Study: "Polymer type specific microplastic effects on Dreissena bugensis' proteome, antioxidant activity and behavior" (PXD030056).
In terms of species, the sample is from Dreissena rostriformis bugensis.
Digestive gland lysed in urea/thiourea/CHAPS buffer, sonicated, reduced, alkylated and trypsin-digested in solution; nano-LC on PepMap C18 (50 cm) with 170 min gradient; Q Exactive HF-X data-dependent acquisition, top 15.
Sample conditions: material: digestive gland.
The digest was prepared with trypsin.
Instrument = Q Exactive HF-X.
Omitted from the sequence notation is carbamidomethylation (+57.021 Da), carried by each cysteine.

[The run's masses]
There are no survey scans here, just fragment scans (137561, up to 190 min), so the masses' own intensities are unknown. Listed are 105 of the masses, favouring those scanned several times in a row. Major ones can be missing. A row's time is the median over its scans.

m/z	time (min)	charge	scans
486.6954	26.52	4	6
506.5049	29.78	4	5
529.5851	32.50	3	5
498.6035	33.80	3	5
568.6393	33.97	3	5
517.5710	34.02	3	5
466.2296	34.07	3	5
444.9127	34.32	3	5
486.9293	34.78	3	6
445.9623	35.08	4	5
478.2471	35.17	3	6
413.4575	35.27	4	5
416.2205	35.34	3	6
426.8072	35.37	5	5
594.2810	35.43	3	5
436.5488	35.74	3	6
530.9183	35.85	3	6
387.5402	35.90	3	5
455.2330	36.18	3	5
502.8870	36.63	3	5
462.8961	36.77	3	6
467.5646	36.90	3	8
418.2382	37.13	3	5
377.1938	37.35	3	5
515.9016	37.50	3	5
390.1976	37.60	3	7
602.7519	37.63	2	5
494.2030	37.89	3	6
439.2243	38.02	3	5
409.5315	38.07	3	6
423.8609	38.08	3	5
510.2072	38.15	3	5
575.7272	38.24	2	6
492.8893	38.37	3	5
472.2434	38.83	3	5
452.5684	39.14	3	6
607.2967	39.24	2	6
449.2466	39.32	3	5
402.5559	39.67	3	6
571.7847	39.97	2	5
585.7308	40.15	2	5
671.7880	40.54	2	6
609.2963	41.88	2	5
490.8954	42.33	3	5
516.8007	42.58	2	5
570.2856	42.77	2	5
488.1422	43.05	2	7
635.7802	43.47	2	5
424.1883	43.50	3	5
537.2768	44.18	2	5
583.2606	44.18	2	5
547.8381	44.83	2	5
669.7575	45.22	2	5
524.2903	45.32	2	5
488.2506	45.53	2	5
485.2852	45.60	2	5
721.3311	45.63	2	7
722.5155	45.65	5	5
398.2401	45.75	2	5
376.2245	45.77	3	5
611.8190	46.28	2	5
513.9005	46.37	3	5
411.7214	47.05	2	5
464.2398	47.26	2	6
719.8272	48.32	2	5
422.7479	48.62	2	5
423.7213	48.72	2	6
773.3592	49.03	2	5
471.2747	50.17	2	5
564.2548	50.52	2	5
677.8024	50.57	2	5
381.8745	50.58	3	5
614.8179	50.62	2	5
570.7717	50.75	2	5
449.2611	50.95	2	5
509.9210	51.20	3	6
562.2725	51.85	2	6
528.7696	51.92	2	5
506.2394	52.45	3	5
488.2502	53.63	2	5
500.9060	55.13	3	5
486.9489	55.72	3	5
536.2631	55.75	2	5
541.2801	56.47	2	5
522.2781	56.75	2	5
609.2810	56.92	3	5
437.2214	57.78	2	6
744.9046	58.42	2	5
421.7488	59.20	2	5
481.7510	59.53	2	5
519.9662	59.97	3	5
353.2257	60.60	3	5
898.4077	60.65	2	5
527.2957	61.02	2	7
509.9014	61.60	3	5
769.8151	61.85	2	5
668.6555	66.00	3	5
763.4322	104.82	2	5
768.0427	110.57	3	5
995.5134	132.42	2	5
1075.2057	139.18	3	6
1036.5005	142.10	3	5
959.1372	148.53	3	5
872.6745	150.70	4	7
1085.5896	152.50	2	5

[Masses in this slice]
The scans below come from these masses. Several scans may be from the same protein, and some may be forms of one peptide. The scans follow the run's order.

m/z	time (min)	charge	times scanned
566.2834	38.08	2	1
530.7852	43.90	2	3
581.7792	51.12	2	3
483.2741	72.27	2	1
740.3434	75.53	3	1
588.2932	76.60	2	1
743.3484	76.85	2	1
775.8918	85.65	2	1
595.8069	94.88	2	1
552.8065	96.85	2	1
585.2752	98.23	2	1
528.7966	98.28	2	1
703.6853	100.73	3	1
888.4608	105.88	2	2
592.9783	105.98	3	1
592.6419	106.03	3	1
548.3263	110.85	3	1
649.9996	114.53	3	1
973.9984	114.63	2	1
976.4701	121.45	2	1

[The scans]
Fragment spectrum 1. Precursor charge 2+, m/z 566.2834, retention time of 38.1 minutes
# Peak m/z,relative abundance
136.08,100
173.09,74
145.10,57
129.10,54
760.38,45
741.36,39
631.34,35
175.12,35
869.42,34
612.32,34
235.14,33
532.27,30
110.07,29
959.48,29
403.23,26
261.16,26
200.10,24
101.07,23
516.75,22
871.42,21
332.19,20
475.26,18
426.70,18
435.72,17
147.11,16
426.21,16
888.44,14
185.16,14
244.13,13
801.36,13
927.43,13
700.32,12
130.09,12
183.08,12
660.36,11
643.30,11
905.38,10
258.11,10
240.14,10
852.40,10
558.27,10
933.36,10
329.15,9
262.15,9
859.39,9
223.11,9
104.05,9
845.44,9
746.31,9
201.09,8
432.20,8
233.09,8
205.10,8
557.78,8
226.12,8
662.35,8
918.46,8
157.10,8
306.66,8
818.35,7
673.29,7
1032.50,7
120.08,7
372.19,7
Interpretation: TAAQEVEAAGGK
Conf.: 99%
Source protein: Hydroxysteroid dehydrogenase-like protein 2 (DPMN_081157, A0A9D3Y5V6, Dreissena polymorpha)
Peak labels: 101.07: imm Q, 129.10: y1-H2O, 130.09: y1-NH3, 145.10: a2, 147.11: y1, 173.09: b2, 200.10: int. AAG, 226.12: b3-H2O, 244.13: b3, 261.16: y3, 329.15: int. AQE, 332.19: y4, 403.23: y5, 435.72: y9-H2O²⁺, 532.27: y6, 631.34: y7, 760.38: y8, 871.42: b9, 888.44: y9, 959.48: y10

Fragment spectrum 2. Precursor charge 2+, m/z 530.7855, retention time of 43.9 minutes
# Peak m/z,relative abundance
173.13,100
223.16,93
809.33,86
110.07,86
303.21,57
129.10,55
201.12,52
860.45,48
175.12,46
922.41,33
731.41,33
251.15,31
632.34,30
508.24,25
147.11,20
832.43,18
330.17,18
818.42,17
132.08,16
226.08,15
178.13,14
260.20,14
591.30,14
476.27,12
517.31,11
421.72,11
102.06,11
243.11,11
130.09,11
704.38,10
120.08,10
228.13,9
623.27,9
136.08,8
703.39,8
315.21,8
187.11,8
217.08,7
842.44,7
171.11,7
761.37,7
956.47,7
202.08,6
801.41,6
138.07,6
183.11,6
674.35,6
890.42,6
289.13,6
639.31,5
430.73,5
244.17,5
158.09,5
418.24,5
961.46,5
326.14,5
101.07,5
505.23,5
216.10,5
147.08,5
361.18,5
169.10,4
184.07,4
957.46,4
Interpretation: SLEVDVDKR
Conf.: 99%
Source protein: non-specific serine/threonine protein kinase (DPMN_004239, A0A9D4MPZ4, Dreissena polymorpha)
Peak labels: 102.06: imm E, 158.09: y1-NH3, 173.13: a2, 175.12: y1, 183.11: b2-H2O, 201.12: b2, 303.21: y2, 330.17: b3, 418.24: y3, 421.72: y7-H2O²⁺, 430.73: y7²⁺, 517.31: y4, 632.34: y5, 731.41: y6, 842.44: y7-H2O, 860.45: y7

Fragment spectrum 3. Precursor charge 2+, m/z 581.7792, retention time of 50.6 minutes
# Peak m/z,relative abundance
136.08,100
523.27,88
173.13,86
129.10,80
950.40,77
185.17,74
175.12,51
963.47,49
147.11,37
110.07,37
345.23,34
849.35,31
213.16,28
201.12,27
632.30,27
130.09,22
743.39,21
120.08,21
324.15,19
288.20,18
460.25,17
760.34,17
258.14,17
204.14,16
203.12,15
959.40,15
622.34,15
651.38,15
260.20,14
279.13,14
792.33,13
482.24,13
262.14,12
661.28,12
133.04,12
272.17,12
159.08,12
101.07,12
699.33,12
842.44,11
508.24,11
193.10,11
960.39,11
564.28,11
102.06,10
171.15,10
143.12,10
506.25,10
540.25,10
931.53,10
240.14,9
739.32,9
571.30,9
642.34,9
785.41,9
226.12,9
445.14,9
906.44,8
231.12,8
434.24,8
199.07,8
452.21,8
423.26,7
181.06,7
Interpretation: LVTGCGDDGIR
Conf.: 99%
Source protein: Probable cytosolic iron-sulfur protein assembly protein CIAO1 homolog (DPMN_075628, A0A9D4BMV0, Dreissena polymorpha)
Peak labels: 133.04: imm C(cam), 175.12: y1, 185.17: a2, 213.16: b2, 240.14: int. VTG-H2O, 258.14: int. VTG, 279.13: y5-H2O²⁺, 288.20: y2, 345.23: y3, 460.25: y4, 632.30: y6, 792.33: y7, 849.35: y8, 950.40: y9
Probable second peptide in the scan: WHQTADYGYVPNHR [z=3] - 324.15: b2, 452.21: b3, 523.27: y4, 622.34: y5, 739.32: b6, 785.41: y6, 959.40: b8

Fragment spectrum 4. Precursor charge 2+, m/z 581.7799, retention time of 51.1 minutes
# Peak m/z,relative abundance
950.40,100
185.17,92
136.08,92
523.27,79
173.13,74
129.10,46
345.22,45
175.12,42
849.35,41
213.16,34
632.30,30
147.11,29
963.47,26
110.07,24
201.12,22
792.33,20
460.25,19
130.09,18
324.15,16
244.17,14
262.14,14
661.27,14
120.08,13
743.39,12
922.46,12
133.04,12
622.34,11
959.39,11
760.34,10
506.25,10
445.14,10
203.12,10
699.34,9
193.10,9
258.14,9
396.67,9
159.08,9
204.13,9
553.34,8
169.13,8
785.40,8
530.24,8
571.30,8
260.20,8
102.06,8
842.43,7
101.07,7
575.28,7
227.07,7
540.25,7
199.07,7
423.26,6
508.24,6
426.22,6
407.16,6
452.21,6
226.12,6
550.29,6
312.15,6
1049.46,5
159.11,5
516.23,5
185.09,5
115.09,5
The same precursor as scan 3 and at about the same time. Shared peaks include that scan's b2, y1, y3, y4, y6, y7, y8 and y9.
Interpretation: LVTGCGDDGIR
Conf.: 99%
Source protein: Probable cytosolic iron-sulfur protein assembly protein CIAO1 homolog (DPMN_075628, A0A9D4BMV0, Dreissena polymorpha)
Peak labels: 133.04: imm C(cam), 175.12: y1, 185.17: a2, 213.16: b2, 258.14: int. VTG, 345.22: y3, 396.67: y7²⁺, 460.25: y4, 516.23: y10-H2O²⁺, 575.28: y5, 632.30: y6, 792.33: y7, 849.35: y8, 950.40: y9, 1049.46: y10
Probable second peptide in the scan: WHQTADYGYVPNHR [z=3] - 324.15: b2, 426.22: y3, 452.21: b3, 523.27: y4, 622.34: y5, 842.43: y7, 959.39: b8

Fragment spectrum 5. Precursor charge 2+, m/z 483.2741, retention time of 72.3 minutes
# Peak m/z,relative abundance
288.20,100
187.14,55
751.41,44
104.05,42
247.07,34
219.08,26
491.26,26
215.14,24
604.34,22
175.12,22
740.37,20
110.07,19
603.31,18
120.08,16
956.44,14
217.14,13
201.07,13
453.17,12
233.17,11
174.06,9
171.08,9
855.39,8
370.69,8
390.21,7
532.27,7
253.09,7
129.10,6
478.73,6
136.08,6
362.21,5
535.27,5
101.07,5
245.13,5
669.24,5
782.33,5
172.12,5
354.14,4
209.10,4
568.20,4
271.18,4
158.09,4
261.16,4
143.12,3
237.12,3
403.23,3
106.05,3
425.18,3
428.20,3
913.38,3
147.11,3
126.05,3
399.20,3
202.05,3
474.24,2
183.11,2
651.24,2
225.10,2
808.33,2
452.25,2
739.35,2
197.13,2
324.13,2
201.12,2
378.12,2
Interpretation: TLFITGASR
Conf.: 99%
Source protein: Hydroxysteroid dehydrogenase-like protein 2 (DPMN_081157, A0A9D3Y5V6, Dreissena polymorpha)
Peak labels: 120.08: imm F, 158.09: y1-NH3, 175.12: y1, 187.14: a2, 197.13: b2-H2O, 215.14: b2, 362.21: b3, 390.21: y4, 491.26: y5, 604.34: y6, 751.41: y7

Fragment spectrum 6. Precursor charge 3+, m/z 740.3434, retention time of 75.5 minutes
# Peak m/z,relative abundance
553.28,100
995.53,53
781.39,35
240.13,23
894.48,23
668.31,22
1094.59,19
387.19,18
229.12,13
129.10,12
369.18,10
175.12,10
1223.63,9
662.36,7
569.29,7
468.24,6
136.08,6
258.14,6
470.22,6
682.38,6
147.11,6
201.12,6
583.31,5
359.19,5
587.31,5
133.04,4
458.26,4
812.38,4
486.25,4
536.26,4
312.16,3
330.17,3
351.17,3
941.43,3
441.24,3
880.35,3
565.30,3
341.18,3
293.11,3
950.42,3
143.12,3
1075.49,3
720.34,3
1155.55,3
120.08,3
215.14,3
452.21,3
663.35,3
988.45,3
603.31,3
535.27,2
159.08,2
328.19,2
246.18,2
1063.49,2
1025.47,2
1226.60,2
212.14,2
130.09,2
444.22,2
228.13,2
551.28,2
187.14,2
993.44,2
Interpretation: KEGEFECIATLEGHENEVK
Conf.: 90%
Source protein: Probable cytosolic iron-sulfur protein assembly protein CIAO1 homolog (DPMN_075628, A0A9D4BMV0, Dreissena polymorpha)
Peak labels: 120.08: imm F, 129.10: y1-H2O, 130.09: y1-NH3, 133.04: imm C(cam), 147.11: y1, 240.13: b2-H2O, 246.18: y2, 258.14: b2, 369.18: y6-H2O²⁺, 812.38: y7, 880.35: b7, 941.43: y8, 993.44: b8, 1155.55: y10, 1226.60: y11
Probable second peptide in the scan: GTVEVTILDPSGHR [z=2] - 159.08: b2, 175.12: y1, 387.19: b4, 486.25: b5, 553.28: y5, 668.31: y6, 781.39: y7, 894.48: y8, 995.53: y9, 1094.59: y10, 1223.63: y11

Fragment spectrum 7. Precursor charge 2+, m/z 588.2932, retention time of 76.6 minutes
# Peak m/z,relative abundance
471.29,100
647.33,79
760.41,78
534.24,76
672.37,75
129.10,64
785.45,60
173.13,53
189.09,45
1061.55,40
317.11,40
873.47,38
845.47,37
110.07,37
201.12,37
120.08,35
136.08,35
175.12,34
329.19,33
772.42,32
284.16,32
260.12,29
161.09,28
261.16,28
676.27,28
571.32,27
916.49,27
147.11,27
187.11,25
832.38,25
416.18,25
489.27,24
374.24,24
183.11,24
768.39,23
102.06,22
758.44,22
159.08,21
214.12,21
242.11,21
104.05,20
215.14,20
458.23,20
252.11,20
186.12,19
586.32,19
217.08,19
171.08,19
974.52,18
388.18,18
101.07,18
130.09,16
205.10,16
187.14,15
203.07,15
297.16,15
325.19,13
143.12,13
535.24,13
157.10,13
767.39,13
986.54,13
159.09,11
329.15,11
Interpretation: SDNVLLGMNGR
Conf.: 99%
Source protein: non-specific serine/threonine protein kinase (DPMN_004239, A0A9D4MPZ4, Dreissena polymorpha)
Peak labels: 104.05: imm M, 175.12: y1, 203.07: b2, 317.11: b3, 388.18: a4, 416.18: b4, 534.24: y5, 647.33: y6, 760.41: y7
Probable second peptide in the scan: TGTMLTIEGPR [z=2] - 159.08: b2, 260.12: b3, 329.19: y3, 458.23: y4, 571.32: y5, 672.37: y6, 785.45: y7, 916.49: y8

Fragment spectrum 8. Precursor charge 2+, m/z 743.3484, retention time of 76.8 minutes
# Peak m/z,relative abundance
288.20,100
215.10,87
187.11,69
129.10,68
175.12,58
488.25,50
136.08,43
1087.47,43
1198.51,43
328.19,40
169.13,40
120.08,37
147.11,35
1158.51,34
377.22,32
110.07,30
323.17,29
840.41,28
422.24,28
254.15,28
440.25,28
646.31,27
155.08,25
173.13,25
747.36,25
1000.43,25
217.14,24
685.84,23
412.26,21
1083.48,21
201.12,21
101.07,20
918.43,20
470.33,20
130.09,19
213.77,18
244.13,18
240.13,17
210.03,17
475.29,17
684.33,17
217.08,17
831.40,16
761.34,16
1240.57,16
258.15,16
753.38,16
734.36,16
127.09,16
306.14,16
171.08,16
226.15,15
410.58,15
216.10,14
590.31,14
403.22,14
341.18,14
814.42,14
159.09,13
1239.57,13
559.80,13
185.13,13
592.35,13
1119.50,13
Interpretation: DVLASCSYDNTIK
Conf.: 99%
Source protein: Probable cytosolic iron-sulfur protein assembly protein CIAO1 homolog (DPMN_075628, A0A9D4BMV0, Dreissena polymorpha)
Peak labels: 129.10: y1-H2O, 130.09: y1-NH3, 136.08: imm Y, 147.11: y1, 187.11: a2, 215.10: b2, 328.19: b3, 475.29: y4, 590.31: y5, 685.84: y12²⁺, 753.38: y6, 840.41: y7, 1000.43: y8, 1087.47: y9, 1158.51: y10

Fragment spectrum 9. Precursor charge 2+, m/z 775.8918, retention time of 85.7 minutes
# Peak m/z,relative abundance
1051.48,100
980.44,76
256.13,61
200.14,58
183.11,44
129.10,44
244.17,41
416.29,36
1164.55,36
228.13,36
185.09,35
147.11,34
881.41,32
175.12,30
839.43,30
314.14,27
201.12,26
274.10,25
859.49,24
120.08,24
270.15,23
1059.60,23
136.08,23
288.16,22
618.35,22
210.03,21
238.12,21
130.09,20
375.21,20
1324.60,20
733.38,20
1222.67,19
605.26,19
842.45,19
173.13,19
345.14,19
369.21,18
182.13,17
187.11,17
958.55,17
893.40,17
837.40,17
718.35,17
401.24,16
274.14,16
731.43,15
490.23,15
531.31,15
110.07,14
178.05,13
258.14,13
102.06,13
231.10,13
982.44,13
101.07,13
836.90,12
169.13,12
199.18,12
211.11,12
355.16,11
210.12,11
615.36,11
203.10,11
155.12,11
Interpretation: VSSLLASCSDDGLVK
Conf.: 99%
Source protein: Probable cytosolic iron-sulfur protein assembly protein CIAO1 homolog (DPMN_075628, A0A9D4BMV0, Dreissena polymorpha)
Peak labels: 129.10: y1-H2O, 130.09: y1-NH3, 147.11: y1, 187.11: b2, 256.13: b3-H2O, 270.15: int. SSL-H2O, 274.14: b3, 288.16: int. SSL, 369.21: b4-H2O, 401.24: int. SSLL, 416.29: y4, 531.31: y5, 733.38: y7, 893.40: y8, 980.44: y9, 1051.48: y10, 1164.55: y11

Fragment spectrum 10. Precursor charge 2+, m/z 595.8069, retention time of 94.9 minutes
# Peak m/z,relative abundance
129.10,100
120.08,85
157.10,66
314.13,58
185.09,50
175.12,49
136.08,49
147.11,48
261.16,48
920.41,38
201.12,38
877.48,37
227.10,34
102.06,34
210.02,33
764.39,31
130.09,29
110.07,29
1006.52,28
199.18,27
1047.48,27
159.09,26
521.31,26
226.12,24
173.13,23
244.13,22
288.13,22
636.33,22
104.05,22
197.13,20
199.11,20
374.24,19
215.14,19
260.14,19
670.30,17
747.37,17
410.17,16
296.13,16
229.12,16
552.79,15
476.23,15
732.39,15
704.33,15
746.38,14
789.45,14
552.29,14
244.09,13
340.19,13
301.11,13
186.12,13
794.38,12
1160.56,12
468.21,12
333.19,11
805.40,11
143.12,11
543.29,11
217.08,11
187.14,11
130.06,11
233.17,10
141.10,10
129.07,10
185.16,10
Interpretation: SPELQDFLNK
Conf.: 99%
Source protein: non-specific serine/threonine protein kinase (DPMN_004239, A0A9D4MPZ4, Dreissena polymorpha)
Peak labels: 102.06: imm E, 120.08: imm F, 129.10: y1-H2O, 130.09: y1-NH3, 147.11: y1, 157.10: a2, 185.09: b2, 199.11: int. PE-CO, 227.10: int. PE, 244.09: int. QD, 244.13: y2-NH3, 261.16: y2, 296.13: b3-H2O, 314.13: b3, 340.19: int. PEL, 374.24: y3, 521.31: y4, 543.29: y9-H2O²⁺, 552.29: y9²⁺, 552.79: y9²⁺ isotope, 636.33: y5, 670.30: b6, 746.38: y6-H2O, 747.37: y6-NH3, 764.39: y6, 877.48: y7, 1006.52: y8

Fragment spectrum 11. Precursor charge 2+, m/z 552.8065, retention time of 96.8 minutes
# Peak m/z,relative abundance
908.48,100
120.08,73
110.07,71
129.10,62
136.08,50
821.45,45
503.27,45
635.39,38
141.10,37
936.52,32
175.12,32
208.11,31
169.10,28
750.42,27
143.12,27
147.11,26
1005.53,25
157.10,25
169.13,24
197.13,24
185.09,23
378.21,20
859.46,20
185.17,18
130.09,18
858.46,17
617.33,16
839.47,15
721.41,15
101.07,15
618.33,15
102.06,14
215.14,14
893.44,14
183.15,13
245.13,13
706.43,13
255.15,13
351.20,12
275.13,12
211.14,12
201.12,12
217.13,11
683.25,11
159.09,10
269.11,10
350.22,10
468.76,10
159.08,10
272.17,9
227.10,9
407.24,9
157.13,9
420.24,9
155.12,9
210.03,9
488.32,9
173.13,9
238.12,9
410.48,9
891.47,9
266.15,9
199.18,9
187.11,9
Interpretation: VPSADFLLSR
Conf.: 99%
Source protein: Methyltransferase domain-containing protein (DPMN_032389, A0A9D4M1N5, Dreissena polymorpha)
Peak labels: 120.08: imm F, 169.13: a2, 175.12: y1, 197.13: b2, 266.15: b3-H2O, 488.32: y4, 503.27: y9²⁺, 635.39: y5, 750.42: y6, 821.45: y7, 908.48: y8, 1005.53: y9

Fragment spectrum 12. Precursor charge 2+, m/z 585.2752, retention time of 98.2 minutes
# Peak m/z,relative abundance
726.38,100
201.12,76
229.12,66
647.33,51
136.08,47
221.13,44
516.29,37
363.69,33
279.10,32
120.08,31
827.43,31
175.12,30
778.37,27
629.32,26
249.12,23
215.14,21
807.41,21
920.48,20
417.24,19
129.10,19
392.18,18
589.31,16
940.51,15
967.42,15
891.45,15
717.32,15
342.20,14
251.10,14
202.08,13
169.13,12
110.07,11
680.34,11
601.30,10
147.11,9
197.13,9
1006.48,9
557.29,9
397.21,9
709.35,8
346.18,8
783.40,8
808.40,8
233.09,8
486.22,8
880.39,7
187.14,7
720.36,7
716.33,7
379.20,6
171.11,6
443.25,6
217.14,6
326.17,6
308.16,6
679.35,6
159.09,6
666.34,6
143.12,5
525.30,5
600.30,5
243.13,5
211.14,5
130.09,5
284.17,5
Interpretation: YDLMMGINGR
Conf.: 99%
Source protein: Hydroxysteroid dehydrogenase-like protein 2 (DPMN_081157, A0A9D3Y5V6, Dreissena polymorpha)
Peak labels: 136.08: imm Y, 175.12: y1, 251.10: a2, 279.10: b2, 346.18: y3, 392.18: b3, 516.29: y5, 647.33: y6, 778.37: y7, 891.45: y8, 1006.48: y9

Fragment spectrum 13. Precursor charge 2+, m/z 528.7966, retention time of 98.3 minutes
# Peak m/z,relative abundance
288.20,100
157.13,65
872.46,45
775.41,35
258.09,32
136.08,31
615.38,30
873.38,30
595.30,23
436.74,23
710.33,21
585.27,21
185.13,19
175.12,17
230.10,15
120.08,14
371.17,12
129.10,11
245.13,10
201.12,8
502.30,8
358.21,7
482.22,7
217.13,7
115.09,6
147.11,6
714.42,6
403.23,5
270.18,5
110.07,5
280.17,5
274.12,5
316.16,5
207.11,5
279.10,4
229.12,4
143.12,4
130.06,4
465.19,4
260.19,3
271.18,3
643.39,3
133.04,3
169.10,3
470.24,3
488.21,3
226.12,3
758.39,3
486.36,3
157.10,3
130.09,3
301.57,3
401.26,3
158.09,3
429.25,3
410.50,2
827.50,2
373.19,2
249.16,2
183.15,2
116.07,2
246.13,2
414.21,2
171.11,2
Interpretation: ALPCLVDIR
Conf.: 99%
Source protein: Hydroxysteroid dehydrogenase-like protein 2 (DPMN_081157, A0A9D3Y5V6, Dreissena polymorpha)
Peak labels: 133.04: imm C(cam), 157.13: a2, 158.09: y1-NH3, 175.12: y1, 185.13: b2, 201.12: int. DI-CO, 229.12: int. DI, 230.10: int. PC-CO, 246.13: int. CL-CO, 258.09: int. PC, 271.18: y2-NH3, 274.12: int. CL, 288.20: y2, 371.17: int. LPC, 373.19: int. CLV, 403.23: y3, 436.74: y7²⁺, 470.24: int. PCLV, 488.21: int. CLVD, 502.30: y4, 585.27: int. PCLVD, 615.38: y5, 758.39: y6-NH3, 775.41: y6, 872.46: y7

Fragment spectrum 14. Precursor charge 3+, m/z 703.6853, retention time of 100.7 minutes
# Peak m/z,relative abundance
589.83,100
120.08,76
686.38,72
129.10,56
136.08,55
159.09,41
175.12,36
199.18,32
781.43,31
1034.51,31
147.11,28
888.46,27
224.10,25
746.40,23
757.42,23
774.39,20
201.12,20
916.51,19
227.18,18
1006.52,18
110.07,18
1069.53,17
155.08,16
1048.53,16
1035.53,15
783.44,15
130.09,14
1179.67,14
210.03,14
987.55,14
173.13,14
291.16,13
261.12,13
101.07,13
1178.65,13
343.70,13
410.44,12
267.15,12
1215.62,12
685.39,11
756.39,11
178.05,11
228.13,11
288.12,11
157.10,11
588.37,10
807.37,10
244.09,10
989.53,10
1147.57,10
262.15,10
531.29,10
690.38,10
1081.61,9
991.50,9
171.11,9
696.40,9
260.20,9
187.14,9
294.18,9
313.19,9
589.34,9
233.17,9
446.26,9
Interpretation: RQTMVGTPYWMAPEVVSR isolated at M+1
Conf.: 90%
Source protein: non-specific serine/threonine protein kinase (DPMN_004239, A0A9D4MPZ4, Dreissena polymorpha)
Peak labels: 101.07: imm Q, 136.08: imm Y, 159.09: imm W, 175.12: y1, 262.15: y2, 343.70: y6²⁺, 589.34: y5, 686.38: y6, 746.40: a7, 756.39: b7-H2O, 757.42: y7, 774.39: b7, 888.46: y8, 1006.52: a9, 1034.51: b9

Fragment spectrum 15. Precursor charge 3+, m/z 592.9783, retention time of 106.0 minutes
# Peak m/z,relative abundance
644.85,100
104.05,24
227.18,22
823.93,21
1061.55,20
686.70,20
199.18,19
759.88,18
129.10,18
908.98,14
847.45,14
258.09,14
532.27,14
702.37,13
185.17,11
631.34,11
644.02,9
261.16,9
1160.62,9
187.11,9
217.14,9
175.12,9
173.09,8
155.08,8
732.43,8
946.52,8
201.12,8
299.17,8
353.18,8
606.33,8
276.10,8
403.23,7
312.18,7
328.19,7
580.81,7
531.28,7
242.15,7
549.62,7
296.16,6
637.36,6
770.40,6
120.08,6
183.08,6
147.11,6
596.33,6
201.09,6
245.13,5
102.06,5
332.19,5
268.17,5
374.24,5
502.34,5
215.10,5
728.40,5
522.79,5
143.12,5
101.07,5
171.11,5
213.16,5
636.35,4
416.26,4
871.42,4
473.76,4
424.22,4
Interpretation: LPGTIYTAAQEVEAAGGK isolated at M+1
Conf.: 90%
Source protein: Hydroxysteroid dehydrogenase-like protein 2 (DPMN_081157, A0A9D3Y5V6, Dreissena polymorpha)
Peak labels: 101.07: imm Q, 102.06: imm E, 129.10: y1-H2O, 147.11: y1, 187.11: y2-NH3, 261.16: y3, 268.17: b3, 332.19: y4, 403.23: y5, 532.27: y6, 631.34: y7, 728.40: b7-H2O, 871.42: y9-NH3

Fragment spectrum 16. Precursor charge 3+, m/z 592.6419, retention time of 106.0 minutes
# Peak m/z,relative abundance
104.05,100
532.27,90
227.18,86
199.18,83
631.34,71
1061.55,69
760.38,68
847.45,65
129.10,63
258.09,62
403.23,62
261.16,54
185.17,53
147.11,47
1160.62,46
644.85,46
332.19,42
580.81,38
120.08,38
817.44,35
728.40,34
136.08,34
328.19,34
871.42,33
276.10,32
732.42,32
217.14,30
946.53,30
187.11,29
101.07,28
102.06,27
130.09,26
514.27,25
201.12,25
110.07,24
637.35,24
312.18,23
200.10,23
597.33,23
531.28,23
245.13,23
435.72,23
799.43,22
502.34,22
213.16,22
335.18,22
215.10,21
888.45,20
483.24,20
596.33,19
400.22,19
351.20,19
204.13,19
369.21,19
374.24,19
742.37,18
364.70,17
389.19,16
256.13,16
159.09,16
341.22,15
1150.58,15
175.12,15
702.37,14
Relative to scan 1, the neutral mass is about 644.35 Da heavier. Recurring here: that scan's y1, y3, y4, y5, y6, y7, y8 and y9. Shifted by that mass: scan 1's b2 to 817.44 (b8 here).
Interpretation: LPGTIYTAAQEVEAAGGK
Conf.: 99%
Source protein: Hydroxysteroid dehydrogenase-like protein 2 (DPMN_081157, A0A9D3Y5V6, Dreissena polymorpha)
Peak labels: 101.07: imm Q, 102.06: imm E, 129.10: y1-H2O, 130.09: y1-NH3, 136.08: imm Y, 147.11: y1, 187.11: y2-NH3, 200.10: int. AAG, 204.13: y2, 256.13: int. PGT, 261.16: y3, 332.19: y4, 341.22: a4, 351.20: b4-H2O, 369.21: b4, 403.23: y5, 435.72: y9-H2O²⁺, 514.27: y6-H2O, 532.27: y6, 631.34: y7, 728.40: b7-H2O, 742.37: y8-H2O, 760.38: y8, 799.43: b8-H2O, 817.44: b8, 871.42: y9-NH3, 888.45: y9

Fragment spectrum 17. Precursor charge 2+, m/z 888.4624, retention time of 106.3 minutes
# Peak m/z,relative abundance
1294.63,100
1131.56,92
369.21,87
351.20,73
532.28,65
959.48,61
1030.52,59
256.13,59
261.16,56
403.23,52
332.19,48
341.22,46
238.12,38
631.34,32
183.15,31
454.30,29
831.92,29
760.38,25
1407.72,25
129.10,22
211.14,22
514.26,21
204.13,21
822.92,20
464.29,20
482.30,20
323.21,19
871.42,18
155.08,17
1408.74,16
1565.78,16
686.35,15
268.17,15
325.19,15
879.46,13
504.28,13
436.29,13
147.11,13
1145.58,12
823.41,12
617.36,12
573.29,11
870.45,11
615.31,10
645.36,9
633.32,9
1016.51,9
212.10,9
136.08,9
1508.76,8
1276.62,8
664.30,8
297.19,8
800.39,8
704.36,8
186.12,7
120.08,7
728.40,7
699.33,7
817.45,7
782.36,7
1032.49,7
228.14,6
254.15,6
Same neutral mass as scan 16, at another charge and at about the same time. The peaks in common include that scan's y1, y2, y3, y4, y5, y6, y7 and y8.
Interpretation: LPGTIYTAAQEVEAAGGK
Conf.: 99%
Source protein: Hydroxysteroid dehydrogenase-like protein 2 (DPMN_081157, A0A9D3Y5V6, Dreissena polymorpha)
Peak labels: 129.10: y1-H2O, 136.08: imm Y, 147.11: y1, 155.08: int. PG, 183.15: a2, 186.12: y2-H2O, 204.13: y2, 211.14: b2, 238.12: int. PGT-H2O, 256.13: int. PGT, 261.16: y3, 268.17: b3, 332.19: y4, 341.22: a4, 351.20: b4-H2O, 369.21: b4, 403.23: y5, 454.30: a5, 464.29: b5-H2O, 482.30: b5, 514.26: y6-H2O, 532.28: y6, 617.36: a6, 631.34: y7, 633.32: int. PGTIYT, 645.36: b6, 704.36: y14²⁺, 728.40: b7-H2O, 760.38: y8, 817.45: b8, 822.92: y17-H2O²⁺, 823.41: y17-NH3²⁺, 831.92: y17²⁺, 871.42: y9-NH3, 879.46: precursor-H2O²⁺, 959.48: y10, 1030.52: y11, 1131.56: y12, 1145.58: b11, 1276.62: y13-H2O, 1294.63: y13, 1407.72: y14, 1508.76: y15, 1565.78: y16

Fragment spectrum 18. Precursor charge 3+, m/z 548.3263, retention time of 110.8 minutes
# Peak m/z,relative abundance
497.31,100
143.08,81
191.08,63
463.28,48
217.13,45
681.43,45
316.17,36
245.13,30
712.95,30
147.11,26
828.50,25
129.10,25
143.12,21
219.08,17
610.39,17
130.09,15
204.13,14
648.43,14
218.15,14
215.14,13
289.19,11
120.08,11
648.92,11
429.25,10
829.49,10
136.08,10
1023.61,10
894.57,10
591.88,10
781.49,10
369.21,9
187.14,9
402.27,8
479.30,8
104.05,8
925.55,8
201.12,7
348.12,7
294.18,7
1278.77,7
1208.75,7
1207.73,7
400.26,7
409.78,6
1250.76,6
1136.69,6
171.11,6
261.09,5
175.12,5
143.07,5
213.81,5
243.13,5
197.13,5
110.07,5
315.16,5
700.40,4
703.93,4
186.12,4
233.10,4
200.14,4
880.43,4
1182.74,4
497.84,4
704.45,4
Interpretation: SMELSTLRPLILAAK
Conf.: 99%
Source protein: non-specific serine/threonine protein kinase (DPMN_004239, A0A9D4MPZ4, Dreissena polymorpha)
Peak labels: 104.05: imm M, 129.10: y1-H2O, 130.09: y1-NH3, 147.11: y1, 191.08: a2, 200.14: y2-H2O, 201.12: y2-NH3, 218.15: y2, 219.08: b2, 289.19: y3, 348.12: b3, 402.27: y4, 497.84: y9²⁺, 591.88: y11²⁺, 648.43: y12²⁺, 703.93: y13-H2O²⁺, 712.95: y13²⁺, 1182.74: y11

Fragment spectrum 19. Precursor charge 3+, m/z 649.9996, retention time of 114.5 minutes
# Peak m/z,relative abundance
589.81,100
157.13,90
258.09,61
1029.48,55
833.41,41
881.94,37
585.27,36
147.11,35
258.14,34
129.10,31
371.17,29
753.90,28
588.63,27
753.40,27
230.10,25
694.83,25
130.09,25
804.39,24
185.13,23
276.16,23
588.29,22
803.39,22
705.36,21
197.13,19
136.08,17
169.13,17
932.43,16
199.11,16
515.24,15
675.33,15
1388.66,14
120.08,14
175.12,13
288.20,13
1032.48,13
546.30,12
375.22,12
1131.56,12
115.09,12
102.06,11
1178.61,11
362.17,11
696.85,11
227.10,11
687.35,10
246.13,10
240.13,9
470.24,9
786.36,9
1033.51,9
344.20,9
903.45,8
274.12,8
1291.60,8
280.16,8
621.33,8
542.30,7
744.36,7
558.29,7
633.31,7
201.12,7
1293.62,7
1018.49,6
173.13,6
Interpretation: ALPCLVDIRFEEEVEK isolated at M+1
Conf.: 99%
Source protein: Hydroxysteroid dehydrogenase-like protein 2 (DPMN_081157, A0A9D3Y5V6, Dreissena polymorpha)
Peak labels: 102.06: imm E, 120.08: imm F, 129.10: y1-H2O, 130.09: y1-NH3, 147.11: y1, 157.13: a2, 185.13: b2, 258.14: y2-H2O, 276.16: y2, 371.17: int. LPC, 375.22: y3, 470.24: int. PCLV, 585.27: int. PCLVD, 588.29: y14³⁺, 588.63: y14³⁺ isotope, 589.81: y9²⁺, 633.31: y5, 696.85: y11²⁺, 753.40: y12²⁺, 753.90: y12²⁺ isotope, 833.41: y13²⁺, 881.94: y14²⁺, 1178.61: y9, 1293.62: y10

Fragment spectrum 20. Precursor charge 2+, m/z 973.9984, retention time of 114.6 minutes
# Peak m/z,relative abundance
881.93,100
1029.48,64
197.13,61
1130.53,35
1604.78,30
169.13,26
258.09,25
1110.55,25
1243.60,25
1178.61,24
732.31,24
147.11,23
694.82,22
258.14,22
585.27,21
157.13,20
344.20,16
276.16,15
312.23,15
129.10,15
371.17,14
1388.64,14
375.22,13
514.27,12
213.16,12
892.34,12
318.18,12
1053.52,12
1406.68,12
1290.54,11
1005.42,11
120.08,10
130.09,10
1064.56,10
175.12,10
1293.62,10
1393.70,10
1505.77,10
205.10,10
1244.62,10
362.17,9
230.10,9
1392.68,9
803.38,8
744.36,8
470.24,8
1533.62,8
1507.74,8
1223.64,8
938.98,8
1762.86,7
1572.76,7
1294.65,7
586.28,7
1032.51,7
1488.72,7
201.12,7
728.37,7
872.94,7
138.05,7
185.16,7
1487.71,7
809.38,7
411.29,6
Compared with scan 13, the neutral mass is about 890.40 Da heavier. Moved by the same mass: scan 13's y2 to 1178.61 (y9 here), y3 to 1293.62 (y10 here), y4 to 1392.68 (y11 here), y5 to 1505.77 (y12 here), y7 to 1762.86 (y14 here).
Interpretation: ALPCLVDIRFEEEVEK
Conf.: 99%
Source protein: Hydroxysteroid dehydrogenase-like protein 2 (DPMN_081157, A0A9D3Y5V6, Dreissena polymorpha)
Peak labels: 120.08: imm F, 129.10: y1-H2O, 130.09: y1-NH3, 147.11: y1, 157.13: a2, 258.14: y2-H2O, 276.16: y2, 371.17: int. LPC, 375.22: y3, 470.24: int. PCLV, 585.27: int. PCLVD, 744.36: y6-H2O, 872.94: y14-H2O²⁺, 881.93: y14²⁺, 1178.61: y9, 1293.62: y10, 1392.68: y11, 1505.77: y12, 1572.76: b13, 1762.86: y14

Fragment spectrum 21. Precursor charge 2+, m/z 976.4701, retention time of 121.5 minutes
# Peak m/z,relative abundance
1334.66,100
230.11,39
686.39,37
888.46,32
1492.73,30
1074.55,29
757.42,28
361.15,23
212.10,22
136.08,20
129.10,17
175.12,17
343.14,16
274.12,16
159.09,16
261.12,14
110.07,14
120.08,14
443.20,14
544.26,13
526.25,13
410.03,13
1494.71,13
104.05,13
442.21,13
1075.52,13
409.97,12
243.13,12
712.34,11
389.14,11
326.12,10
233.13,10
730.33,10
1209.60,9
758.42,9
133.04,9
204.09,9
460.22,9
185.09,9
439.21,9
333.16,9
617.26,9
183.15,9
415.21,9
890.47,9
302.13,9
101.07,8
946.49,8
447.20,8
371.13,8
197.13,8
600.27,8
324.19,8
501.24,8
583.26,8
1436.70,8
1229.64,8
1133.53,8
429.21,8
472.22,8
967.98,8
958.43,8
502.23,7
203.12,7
Interpretation: QTMVGTPYWMAPEVVSR
Conf.: 99%
Source protein: non-specific serine/threonine protein kinase (DPMN_004239, A0A9D4MPZ4, Dreissena polymorpha)
Peak labels: 101.07: a1, 104.05: imm M, 136.08: imm Y, 159.09: imm W, 175.12: y1, 212.10: b2-H2O, 230.11: b2, 233.13: int. PY-CO, 261.12: int. PY, 333.16: a3, 343.14: b3-H2O, 361.15: b3, 442.21: b4-H2O, 443.20: b4-NH3, 447.20: int. PYW, 460.22: b4, 686.39: y6, 757.42: y7, 888.46: y8, 967.98: precursor-NH3²⁺, 1074.55: y9, 1334.66: y11, 1492.73: y13

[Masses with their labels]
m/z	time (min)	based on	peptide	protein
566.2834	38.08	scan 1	TAAQEVEAAGGK	Hydroxysteroid dehydrogenase-like protein 2 (A0A9D3Y5V6)
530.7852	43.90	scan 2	SLEVDVDKR	non-specific serine/threonine protein kinase (A0A9D4MPZ4)
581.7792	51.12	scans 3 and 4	LVTGCGDDGIR	Probable cytosolic iron-sulfur protein assembly protein CIAO1 homolog (A0A9D4BMV0)
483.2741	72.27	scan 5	TLFITGASR	Hydroxysteroid dehydrogenase-like protein 2 (A0A9D3Y5V6)
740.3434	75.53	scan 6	KEGEFECIATLEGHENEVK	Probable cytosolic iron-sulfur protein assembly protein CIAO1 homolog (A0A9D4BMV0)
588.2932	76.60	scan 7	SDNVLLGMNGR	non-specific serine/threonine protein kinase (A0A9D4MPZ4)
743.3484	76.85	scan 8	DVLASCSYDNTIK	Probable cytosolic iron-sulfur protein assembly protein CIAO1 homolog (A0A9D4BMV0)
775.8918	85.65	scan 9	VSSLLASCSDDGLVK	Probable cytosolic iron-sulfur protein assembly protein CIAO1 homolog (A0A9D4BMV0)
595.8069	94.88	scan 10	SPELQDFLNK	non-specific serine/threonine protein kinase (A0A9D4MPZ4)
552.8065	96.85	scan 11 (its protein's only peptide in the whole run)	VPSADFLLSR	Methyltransferase domain-containing protein (A0A9D4M1N5) (rests on one peptide)
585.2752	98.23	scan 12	YDLMMGINGR	Hydroxysteroid dehydrogenase-like protein 2 (A0A9D3Y5V6)
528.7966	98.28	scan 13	ALPCLVDIR	Hydroxysteroid dehydrogenase-like protein 2 (A0A9D3Y5V6)
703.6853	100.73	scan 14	RQTMVGTPYWMAPEVVSR isolated at M+1	non-specific serine/threonine protein kinase (A0A9D4MPZ4)
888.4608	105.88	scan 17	LPGTIYTAAQEVEAAGGK	Hydroxysteroid dehydrogenase-like protein 2 (A0A9D3Y5V6)
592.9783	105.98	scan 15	LPGTIYTAAQEVEAAGGK isolated at M+1	Hydroxysteroid dehydrogenase-like protein 2 (A0A9D3Y5V6)
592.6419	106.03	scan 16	LPGTIYTAAQEVEAAGGK	Hydroxysteroid dehydrogenase-like protein 2 (A0A9D3Y5V6)
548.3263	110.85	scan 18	SMELSTLRPLILAAK	non-specific serine/threonine protein kinase (A0A9D4MPZ4)
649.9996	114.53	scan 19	ALPCLVDIRFEEEVEK isolated at M+1	Hydroxysteroid dehydrogenase-like protein 2 (A0A9D3Y5V6)
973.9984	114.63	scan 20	ALPCLVDIRFEEEVEK	Hydroxysteroid dehydrogenase-like protein 2 (A0A9D3Y5V6)
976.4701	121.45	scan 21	QTMVGTPYWMAPEVVSR	non-specific serine/threonine protein kinase (A0A9D4MPZ4)

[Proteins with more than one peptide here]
- Scans 1, 5, 12, 13, 15, 16, 17, 19 and 20: 6 peptides of Hydroxysteroid dehydrogenase-like protein 2 (DPMN_081157, A0A9D3Y5V6, Dreissena polymorpha). These scans cover residues 12-20, 50-83 and 118-127 of its 205 residues.
- Scans 2, 7, 10, 14, 18 and 21: 6 peptides of non-specific serine/threonine protein kinase (DPMN_004239, A0A9D4MPZ4, Dreissena polymorpha). These scans cover residues 335-345, 364-381, 434-452 and 467-481 of its 486 residues.
- Scans 3, 4, 6, 8 and 9: 4 peptides of Probable cytosolic iron-sulfur protein assembly protein CIAO1 homolog (DPMN_075628, A0A9D4BMV0, Dreissena polymorpha). These scans cover residues 89-107, 161-173, 265-275 and 313-327 of its 335 residues.